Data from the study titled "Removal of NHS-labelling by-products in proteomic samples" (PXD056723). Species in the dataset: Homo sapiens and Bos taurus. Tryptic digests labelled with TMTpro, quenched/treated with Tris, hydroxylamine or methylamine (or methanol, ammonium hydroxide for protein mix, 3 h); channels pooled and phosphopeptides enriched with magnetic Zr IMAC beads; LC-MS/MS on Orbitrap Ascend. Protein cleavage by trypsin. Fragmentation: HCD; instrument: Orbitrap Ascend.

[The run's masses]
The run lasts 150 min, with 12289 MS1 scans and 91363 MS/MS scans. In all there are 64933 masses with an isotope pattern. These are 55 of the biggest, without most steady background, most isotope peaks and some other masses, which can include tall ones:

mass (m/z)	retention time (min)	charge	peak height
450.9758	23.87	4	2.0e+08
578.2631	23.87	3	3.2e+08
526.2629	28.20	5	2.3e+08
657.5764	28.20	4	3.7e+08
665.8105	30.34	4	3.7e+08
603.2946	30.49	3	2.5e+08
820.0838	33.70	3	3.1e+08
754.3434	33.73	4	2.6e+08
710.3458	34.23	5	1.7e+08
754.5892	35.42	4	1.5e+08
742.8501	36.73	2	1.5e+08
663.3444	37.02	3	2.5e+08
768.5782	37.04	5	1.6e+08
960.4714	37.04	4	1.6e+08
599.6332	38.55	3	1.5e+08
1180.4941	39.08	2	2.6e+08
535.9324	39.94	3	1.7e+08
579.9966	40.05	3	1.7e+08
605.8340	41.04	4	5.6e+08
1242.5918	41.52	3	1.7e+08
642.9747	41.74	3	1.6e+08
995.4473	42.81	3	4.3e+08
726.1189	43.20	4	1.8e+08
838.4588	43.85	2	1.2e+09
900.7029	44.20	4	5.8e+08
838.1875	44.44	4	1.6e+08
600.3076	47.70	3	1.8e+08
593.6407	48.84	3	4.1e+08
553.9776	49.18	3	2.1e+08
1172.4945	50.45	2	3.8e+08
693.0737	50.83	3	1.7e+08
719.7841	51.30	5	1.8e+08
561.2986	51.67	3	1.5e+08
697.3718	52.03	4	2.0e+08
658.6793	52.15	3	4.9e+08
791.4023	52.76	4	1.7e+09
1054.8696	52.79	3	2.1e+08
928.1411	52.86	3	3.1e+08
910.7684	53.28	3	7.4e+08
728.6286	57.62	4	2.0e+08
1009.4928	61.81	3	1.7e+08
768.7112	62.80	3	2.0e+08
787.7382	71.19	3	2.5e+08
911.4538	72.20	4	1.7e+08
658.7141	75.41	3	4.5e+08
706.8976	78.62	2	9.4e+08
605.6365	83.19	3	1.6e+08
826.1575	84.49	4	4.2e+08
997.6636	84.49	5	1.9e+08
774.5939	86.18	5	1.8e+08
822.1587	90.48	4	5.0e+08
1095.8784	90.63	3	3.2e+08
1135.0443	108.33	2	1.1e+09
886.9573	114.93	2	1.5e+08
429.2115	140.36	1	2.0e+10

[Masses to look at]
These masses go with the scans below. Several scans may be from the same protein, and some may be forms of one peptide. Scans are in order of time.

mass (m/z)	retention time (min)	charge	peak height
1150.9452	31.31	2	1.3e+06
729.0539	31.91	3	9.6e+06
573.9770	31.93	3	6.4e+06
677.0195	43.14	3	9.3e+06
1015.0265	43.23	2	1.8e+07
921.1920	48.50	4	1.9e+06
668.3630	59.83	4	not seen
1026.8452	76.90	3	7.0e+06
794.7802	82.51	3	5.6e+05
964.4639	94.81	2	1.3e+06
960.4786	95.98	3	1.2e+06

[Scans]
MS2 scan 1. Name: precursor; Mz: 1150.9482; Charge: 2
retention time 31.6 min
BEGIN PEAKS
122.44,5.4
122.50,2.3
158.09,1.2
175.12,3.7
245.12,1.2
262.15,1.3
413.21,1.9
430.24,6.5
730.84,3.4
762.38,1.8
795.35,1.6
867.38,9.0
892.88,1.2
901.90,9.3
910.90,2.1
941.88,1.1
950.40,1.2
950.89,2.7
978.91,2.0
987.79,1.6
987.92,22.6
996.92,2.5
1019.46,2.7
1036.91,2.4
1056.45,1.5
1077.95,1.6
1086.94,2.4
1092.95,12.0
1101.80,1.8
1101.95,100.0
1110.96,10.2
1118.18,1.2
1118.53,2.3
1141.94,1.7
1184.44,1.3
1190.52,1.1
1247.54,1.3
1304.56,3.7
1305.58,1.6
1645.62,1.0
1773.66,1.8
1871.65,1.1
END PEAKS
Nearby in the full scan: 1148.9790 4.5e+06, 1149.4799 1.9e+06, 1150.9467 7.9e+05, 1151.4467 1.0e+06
Peptide candidates:
#1 [+42.0106]-ADGDS[+79.9663]GSERGGGGGPC[+57.0215]GFQPASR, fairly confident, 95%
Source protein: Transcriptional regulator protein Pur-beta (PURB, Q96QR8)
What each peak is:
158.09	y1-NH3
175.12	y1
245.12	y2-NH3
262.15	y2
413.21	y4-NH3
430.24	y4
730.84	y15 2+
762.38	y7
795.35	y16 2+
867.38	y18 2+
901.90	y19-H3PO4 2+
941.88	y19-H2O 2+
950.89	y19 2+
987.92	y21-H3PO4 2+
1019.46	y9
1036.91	y21 2+
1101.95	precursor-H3PO4 2+
1141.94	precursor-H2O 2+
1184.44	b14-H3PO4
1190.52	y12
1247.54	y13
1304.56	y14
1645.62	b18-H3PO4
1773.66	b19-H3PO4
1871.65	b19

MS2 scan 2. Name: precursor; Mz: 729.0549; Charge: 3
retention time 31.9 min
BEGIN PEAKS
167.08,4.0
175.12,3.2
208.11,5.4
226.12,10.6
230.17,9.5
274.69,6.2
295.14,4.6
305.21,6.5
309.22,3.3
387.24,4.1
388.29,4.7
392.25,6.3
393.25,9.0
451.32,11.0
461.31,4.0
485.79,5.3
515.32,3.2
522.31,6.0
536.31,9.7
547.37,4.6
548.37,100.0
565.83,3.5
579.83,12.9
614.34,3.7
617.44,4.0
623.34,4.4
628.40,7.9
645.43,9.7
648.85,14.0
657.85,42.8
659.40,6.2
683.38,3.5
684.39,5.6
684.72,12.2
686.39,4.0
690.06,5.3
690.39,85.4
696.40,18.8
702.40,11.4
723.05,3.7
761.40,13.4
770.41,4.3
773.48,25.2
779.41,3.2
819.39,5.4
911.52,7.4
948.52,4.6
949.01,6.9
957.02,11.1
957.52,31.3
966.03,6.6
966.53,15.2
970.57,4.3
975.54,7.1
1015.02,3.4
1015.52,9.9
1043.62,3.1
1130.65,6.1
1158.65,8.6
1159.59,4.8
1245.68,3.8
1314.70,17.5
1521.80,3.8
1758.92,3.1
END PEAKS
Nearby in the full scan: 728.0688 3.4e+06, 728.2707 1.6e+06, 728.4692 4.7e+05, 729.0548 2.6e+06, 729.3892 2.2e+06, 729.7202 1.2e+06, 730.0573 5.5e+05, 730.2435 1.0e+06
Peptide candidates:
#1 [+304.2071]-RALPNNTSSS[+79.9663]PQPK[+304.2071], confident, 98%
Source protein: Cellular tumor antigen p53 (TP53, P04637)
What each peak is:
226.12	int PQ
274.69	y2 2+
305.21	whole tag
387.24	y4 2+
451.32	y1
461.31	b1
485.79	b6 2+
515.32	b2-NH3
536.31	b7 2+
548.37	y2
579.83	b8 2+
614.34	b9-H2O 2+
617.44	a3
623.34	b9 2+
628.40	b3-NH3
645.43	b3
657.85	b10-H3PO4 2+
659.40	y3-NH3
696.40	precursor-H3PO4 3+
723.05	precursor-H2O 3+
770.41	b12-H3PO4 2+
773.48	y4
819.39	b12 2+
970.57	b6
1130.65	a8
1158.65	b8
1245.68	b9
1314.70	b10-H3PO4

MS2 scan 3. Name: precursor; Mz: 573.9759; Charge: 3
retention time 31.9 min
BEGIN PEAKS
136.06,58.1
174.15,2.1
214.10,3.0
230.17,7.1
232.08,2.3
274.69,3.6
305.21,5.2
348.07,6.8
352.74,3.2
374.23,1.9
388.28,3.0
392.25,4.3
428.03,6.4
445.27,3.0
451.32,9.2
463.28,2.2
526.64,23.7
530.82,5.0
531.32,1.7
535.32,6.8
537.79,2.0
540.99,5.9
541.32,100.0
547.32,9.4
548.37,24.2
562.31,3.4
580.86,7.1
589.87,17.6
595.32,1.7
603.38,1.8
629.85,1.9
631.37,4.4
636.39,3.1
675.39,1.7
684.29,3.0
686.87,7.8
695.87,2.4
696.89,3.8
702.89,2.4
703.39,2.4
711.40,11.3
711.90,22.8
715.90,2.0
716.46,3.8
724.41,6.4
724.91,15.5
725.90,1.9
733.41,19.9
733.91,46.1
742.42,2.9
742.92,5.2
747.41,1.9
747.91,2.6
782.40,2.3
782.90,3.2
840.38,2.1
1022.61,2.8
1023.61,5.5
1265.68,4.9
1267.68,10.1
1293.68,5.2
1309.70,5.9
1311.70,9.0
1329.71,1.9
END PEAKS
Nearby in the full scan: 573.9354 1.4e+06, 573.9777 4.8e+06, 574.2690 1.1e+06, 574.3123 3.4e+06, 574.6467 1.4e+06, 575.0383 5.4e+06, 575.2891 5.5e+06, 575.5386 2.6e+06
Peptide candidates:
#1 [+304.2071]-STS[+79.9663]LNERPK[+304.2071], leaning, 70%
#2 [+304.2071]-ST[+79.9663]SLNERPK[+304.2071], doubtful, 25%
Too few site-determining ions to place the modification firmly.
Source protein: Tuberin (TSC2, P49815)
What each peak is for the first candidate:
274.69	y2 2+
305.21	whole tag
352.74	y3 2+
392.25	b1
451.32	y1
530.82	y6 2+
537.79	b7-H3PO4 2+
541.32	precursor-H3PO4 3+
548.37	y2
562.31	b3-H3PO4
675.39	b4-H3PO4

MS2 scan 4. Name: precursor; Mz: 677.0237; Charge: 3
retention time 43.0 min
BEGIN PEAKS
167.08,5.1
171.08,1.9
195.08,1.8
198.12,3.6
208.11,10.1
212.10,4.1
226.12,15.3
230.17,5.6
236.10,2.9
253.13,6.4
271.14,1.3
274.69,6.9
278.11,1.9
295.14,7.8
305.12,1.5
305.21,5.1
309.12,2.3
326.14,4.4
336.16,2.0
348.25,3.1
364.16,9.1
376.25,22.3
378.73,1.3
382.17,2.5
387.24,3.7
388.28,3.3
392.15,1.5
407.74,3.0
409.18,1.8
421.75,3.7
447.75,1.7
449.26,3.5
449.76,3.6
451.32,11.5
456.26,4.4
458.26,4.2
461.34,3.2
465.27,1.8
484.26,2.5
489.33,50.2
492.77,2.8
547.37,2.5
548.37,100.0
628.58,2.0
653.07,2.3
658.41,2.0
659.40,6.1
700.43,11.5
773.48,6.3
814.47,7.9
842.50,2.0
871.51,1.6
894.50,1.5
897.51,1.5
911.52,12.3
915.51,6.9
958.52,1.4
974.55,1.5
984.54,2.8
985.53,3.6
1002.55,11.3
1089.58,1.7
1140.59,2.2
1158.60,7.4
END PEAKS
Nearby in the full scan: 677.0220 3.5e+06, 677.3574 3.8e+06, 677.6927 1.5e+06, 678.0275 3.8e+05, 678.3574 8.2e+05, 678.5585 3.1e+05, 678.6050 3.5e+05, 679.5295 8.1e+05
Against scan 2, the neutral mass is about 156.09 Da lighter. Shared peaks include that scan's y1, y2, y2 2+, y4 and y4 2+. Moved by the same mass: that scan's b3 to 489.33 (b2 here), b6 to 814.47 (b5 here), b8 to 1002.55 (b7 here), b9 to 1089.58 (b8 here).
Peptide candidates:
#1 [+304.2071]-ALPNNTSSS[+79.9663]PQPK[+304.2071], confident, 99%
Source protein: Cellular tumor antigen p53 (TP53, P04637)
What each peak is:
198.12	int PQ-CO
212.10	int PN
226.12	int PQ
274.69	y2 2+
305.21	whole tag
326.14	int PNN
348.25	a1
376.25	b1
378.73	y4-NH3 2+
387.24	y4 2+
421.75	y5-H3PO4 2+
451.32	y1
461.34	a2
465.27	y6-H3PO4 2+
489.33	b2
548.37	y2
658.41	y3-H2O
659.40	y3-NH3
700.43	b4
773.48	y4
814.47	b5
842.50	y5-H3PO4
897.51	b6-H2O
915.51	b6
974.55	a7
984.54	b7-H2O
985.53	b7-NH3
1002.55	b7
1089.58	b8
1158.60	b9-H3PO4

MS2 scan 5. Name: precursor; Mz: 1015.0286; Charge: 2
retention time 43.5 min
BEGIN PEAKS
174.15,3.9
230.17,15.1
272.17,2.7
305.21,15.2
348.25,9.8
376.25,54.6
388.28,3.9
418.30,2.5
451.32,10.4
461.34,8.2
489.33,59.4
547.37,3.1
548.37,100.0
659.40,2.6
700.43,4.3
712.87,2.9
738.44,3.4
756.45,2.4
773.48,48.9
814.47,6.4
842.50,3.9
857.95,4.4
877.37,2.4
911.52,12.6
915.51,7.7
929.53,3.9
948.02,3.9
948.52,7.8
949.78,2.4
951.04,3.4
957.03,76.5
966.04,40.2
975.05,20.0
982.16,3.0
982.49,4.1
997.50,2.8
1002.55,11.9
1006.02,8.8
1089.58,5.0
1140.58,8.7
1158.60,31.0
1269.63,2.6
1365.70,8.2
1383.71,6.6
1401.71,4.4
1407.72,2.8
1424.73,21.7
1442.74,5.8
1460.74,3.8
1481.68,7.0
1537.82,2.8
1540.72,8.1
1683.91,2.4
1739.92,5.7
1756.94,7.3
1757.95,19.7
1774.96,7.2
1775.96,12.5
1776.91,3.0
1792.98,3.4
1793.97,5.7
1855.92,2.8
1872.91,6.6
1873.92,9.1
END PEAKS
Same neutral mass as scan 4, at another charge and at about the same time. Shared peaks include that scan's b4, b5, b6, b7, b8, y1, y2 and y4.
Peptide candidates:
#1 [+304.2071]-ALPNNTSSS[+79.9663]PQPK[+304.2071], confident, 98%
Source protein: Cellular tumor antigen p53 (TP53, P04637)
What each peak is:
305.21	whole tag
348.25	a1
376.25	b1
451.32	y1
461.34	a2
489.33	b2
548.37	y2
659.40	y3-NH3
700.43	b4
756.45	y4-NH3
773.48	y4
814.47	b5
842.50	y5-H3PO4
915.51	b6
929.53	y6-H3PO4
966.04	precursor-H3PO4 2+
1002.55	b7
1006.02	precursor-H2O 2+
1089.58	b8
1158.60	b9-H3PO4
1383.71	b11-H3PO4
1442.74	y11-H3PO4
1481.68	b11
1540.72	y11

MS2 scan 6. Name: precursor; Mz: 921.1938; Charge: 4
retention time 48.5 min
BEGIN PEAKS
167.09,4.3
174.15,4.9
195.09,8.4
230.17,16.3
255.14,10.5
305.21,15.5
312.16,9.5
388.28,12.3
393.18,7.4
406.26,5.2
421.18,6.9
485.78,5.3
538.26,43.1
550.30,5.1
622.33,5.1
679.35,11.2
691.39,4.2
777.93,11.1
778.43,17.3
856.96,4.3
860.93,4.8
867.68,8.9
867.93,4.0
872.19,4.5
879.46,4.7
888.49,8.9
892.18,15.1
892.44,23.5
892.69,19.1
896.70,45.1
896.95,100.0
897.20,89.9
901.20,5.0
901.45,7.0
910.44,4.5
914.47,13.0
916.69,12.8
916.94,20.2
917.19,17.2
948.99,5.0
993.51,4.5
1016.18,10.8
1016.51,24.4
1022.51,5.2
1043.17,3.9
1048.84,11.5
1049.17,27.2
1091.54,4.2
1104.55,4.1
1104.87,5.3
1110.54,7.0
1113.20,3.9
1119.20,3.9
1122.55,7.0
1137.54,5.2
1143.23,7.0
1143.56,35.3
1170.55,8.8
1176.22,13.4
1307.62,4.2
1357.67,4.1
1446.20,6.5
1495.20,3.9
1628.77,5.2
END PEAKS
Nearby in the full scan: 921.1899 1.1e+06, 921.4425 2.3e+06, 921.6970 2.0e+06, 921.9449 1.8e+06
Peptide candidates:
#1 [+304.2071]-TSEGVTNEK[+304.2071]GTDS[+79.9663]QAMEEEK[+304.2071]PEGHV, confident, 98%
Source protein: Peptidyl-prolyl cis-trans isomerase FKBP5 (FKBP5, Q13451)
What each peak is:
255.14	y2
305.21	whole tag
312.16	y3
406.26	b1
421.18	int PEGH
485.78	y6 2+
538.26	y5
550.30	y7 2+
622.33	b3
679.35	b4
691.39	int EEK[+304.2071]
777.93	b9 2+
778.43	b5
856.96	b11 2+
879.46	b6
896.70	precursor-H3PO4 4+
896.95	precursor-H3PO4 4+ 13C
897.20	precursor-H3PO4 4+ 13C2
914.47	b12 2+
916.69	precursor-H2O 4+
916.94	precursor-NH3 4+
917.19	precursor-NH3 4+ 13C
948.99	b13-H3PO4 2+
993.51	b7
1048.84	b20 3+
1049.17	b20 3+ 13C
1104.55	b8-H2O
1122.55	b8
1307.62	b19-H3PO4 2+
1357.67	y9

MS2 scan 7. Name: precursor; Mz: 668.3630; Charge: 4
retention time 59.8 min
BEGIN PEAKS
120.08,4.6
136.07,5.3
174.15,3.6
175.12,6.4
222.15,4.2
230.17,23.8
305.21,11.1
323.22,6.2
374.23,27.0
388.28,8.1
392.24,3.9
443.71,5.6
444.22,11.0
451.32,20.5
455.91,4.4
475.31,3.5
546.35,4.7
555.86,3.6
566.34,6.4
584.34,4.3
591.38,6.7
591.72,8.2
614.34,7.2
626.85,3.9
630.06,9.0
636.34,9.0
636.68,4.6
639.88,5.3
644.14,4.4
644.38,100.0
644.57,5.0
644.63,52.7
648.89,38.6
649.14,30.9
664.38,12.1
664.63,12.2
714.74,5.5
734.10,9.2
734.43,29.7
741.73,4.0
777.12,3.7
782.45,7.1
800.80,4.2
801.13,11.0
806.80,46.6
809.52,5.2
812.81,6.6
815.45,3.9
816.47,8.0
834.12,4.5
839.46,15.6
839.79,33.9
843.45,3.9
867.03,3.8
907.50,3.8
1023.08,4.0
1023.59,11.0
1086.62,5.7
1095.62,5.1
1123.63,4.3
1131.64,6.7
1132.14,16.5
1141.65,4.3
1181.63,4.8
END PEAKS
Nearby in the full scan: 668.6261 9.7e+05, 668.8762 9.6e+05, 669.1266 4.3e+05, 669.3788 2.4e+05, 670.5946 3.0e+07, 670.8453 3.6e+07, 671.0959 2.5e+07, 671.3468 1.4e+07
Peptide candidates: unassigned

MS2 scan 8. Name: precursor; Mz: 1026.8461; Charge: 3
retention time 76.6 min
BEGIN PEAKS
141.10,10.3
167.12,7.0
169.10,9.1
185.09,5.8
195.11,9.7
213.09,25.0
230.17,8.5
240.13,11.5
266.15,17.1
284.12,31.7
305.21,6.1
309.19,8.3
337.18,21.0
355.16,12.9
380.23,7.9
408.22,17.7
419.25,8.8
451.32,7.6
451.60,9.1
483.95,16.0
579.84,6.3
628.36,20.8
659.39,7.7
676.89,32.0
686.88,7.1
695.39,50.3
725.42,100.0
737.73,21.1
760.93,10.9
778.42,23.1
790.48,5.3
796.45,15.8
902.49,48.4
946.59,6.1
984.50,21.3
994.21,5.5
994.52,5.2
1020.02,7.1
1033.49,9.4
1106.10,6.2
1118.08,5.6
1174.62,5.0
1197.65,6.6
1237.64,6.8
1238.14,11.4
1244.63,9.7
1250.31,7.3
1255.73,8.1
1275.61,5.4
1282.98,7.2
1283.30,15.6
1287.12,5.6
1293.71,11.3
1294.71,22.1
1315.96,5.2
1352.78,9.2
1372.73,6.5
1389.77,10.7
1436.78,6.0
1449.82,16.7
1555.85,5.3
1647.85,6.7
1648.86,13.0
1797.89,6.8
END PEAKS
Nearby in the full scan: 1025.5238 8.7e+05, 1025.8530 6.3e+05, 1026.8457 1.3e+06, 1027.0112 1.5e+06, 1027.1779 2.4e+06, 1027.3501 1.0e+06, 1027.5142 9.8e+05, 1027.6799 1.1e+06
Peptide candidates: no confident match

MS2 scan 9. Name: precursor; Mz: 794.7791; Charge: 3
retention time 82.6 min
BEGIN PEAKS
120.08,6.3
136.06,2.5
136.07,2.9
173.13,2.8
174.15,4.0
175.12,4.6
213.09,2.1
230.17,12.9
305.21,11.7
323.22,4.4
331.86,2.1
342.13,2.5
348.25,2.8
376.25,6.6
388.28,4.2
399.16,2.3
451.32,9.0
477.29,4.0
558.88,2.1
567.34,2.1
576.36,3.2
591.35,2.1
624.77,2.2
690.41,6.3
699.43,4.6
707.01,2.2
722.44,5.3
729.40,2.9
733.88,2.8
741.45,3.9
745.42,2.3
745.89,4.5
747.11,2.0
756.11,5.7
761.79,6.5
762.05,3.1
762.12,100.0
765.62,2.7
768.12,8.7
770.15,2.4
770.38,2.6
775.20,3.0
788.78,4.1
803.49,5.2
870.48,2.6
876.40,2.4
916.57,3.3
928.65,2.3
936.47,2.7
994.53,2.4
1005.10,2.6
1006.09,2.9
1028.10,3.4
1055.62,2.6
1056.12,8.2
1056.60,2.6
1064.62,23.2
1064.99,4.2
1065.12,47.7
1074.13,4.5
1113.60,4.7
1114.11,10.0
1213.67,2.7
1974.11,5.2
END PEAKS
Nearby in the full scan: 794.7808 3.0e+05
Peptide candidates:
#1 [+304.2071]-ATVNLLGEEK[+304.2071]K[+304.2071]S[+79.9663]T, fairly confident, 95%
Source protein: Receptor expression-enhancing protein 5 (REEP5, Q00765)
What each peak is:
305.21	whole tag
348.25	a1
376.25	b1
477.29	b2
576.36	b3
690.41	b4
733.88	y7 2+
762.12	precursor-H3PO4 3+
788.78	precursor-H2O 3+
803.49	b5
916.57	b6
1213.67	b9-H2O

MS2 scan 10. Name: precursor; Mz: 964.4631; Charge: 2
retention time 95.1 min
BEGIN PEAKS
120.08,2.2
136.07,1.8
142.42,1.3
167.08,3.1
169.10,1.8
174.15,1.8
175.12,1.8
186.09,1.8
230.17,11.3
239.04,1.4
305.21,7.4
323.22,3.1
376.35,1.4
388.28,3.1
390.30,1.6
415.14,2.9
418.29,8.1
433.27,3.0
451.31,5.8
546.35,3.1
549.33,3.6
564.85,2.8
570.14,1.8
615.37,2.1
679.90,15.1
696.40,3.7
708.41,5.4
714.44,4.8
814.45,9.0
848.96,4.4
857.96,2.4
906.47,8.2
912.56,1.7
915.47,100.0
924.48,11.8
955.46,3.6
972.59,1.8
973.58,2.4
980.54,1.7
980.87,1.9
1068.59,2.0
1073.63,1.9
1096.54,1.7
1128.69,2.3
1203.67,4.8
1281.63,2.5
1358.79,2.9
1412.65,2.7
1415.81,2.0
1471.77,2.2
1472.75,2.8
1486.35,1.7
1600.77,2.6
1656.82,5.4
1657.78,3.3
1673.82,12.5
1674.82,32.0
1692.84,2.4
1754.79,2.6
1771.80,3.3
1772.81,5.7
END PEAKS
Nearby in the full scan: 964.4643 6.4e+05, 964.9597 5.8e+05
Peptide candidates:
#1 [+304.2071]-LMFK[+304.2071]TEGPDS[+79.9663]D, confident, 99%
Source protein: Cellular tumor antigen p53 (TP53, P04637)
What each peak is:
120.08	imm. F
305.21	whole tag
390.30	a1
415.14	y4-H3PO4
418.29	b1
549.33	b2
570.14	y5
615.37	b5 2+
679.90	b6 2+
696.40	b3
708.41	b7 2+
814.45	b9 2+
848.96	b10-H3PO4 2+
915.47	precursor-H3PO4 2+
955.46	precursor-H2O 2+
1128.69	b4
1358.79	b6
1412.65	y10-H3PO4
1415.81	b7

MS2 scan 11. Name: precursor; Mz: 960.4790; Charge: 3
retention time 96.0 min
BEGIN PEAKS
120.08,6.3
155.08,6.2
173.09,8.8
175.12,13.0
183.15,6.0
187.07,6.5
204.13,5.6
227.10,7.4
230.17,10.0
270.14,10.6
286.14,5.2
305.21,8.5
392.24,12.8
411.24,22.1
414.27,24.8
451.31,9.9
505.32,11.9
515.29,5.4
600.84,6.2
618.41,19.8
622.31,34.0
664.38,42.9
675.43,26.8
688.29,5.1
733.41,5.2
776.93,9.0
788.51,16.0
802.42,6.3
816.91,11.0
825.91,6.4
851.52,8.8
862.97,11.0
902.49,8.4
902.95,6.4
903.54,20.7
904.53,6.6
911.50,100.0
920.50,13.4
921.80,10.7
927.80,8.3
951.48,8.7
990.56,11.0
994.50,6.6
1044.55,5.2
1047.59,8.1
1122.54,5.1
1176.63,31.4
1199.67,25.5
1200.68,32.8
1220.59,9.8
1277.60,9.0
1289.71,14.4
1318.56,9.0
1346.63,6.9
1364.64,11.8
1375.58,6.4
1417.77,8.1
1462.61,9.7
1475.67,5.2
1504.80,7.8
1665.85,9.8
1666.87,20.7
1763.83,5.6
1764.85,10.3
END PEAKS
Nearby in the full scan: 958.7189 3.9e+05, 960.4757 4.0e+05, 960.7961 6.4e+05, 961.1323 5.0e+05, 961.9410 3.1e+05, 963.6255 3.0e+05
Peptide candidates:
#1 [+304.2071]-SLLGLDSGELQSGPESSSS[+79.9663]PGVHVR, fairly confident, 85%
Source protein: Tuberin (TSC2, P49815)
What each peak is:
155.08	int GP
175.12	y1
187.07	int GE
227.10	int PE
286.14	int GLD
305.21	whole tag
392.24	b1
411.24	y3
505.32	b2
618.41	b3
664.38	y6
675.43	b4
688.29	y13 2+
733.41	y7-H3PO4
788.51	b5
903.54	b6
927.80	precursor-H3PO4 3+
990.56	b7
994.50	y10-H3PO4
1047.59	b8
1176.63	b9
1220.59	y12-H3PO4
1277.60	y13-H3PO4
1289.71	b10
1318.56	y12
1364.64	y14-H3PO4
1375.58	y13
1417.77	b11
1462.61	y14
1504.80	b12

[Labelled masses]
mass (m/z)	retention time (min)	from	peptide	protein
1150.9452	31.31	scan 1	[+42.0106]-ADGDS[+79.9663]GSERGGGGGPC[+57.0215]GFQPASR	PURB
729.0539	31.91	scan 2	[+304.2071]-RALPNNTSSS[+79.9663]PQPK[+304.2071]	TP53
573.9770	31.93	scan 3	[+304.2071]-STS[+79.9663]LNERPK[+304.2071] (site uncertain)	TSC2
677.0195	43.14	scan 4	[+304.2071]-ALPNNTSSS[+79.9663]PQPK[+304.2071]	TP53
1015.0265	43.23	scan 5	[+304.2071]-ALPNNTSSS[+79.9663]PQPK[+304.2071]	TP53
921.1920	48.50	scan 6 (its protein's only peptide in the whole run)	[+304.2071]-TSEGVTNEK[+304.2071]GTDS[+79.9663]QAMEEEK[+304.2071]PEGHV	FKBP5 (rests on one peptide)
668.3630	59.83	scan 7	unknown	-
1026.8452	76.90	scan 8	unknown	-
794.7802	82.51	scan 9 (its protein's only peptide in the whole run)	[+304.2071]-ATVNLLGEEK[+304.2071]K[+304.2071]S[+79.9663]T	REEP5 (rests on one peptide)
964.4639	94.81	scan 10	[+304.2071]-LMFK[+304.2071]TEGPDS[+79.9663]D	TP53
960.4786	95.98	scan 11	[+304.2071]-SLLGLDSGELQSGPESSSS[+79.9663]PGVHVR	TSC2

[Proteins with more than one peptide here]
- Scans 2, 4, 5 and 10: 3 peptides of Cellular tumor antigen p53 (TP53, P04637). These scans cover residues 306-319 and 383-393 of its 393 residues.
- Scans 3 and 11: 2 peptides of Tuberin (TSC2, P49815). These scans cover residues 937-945 and 1079-1103 of its 1807 residues.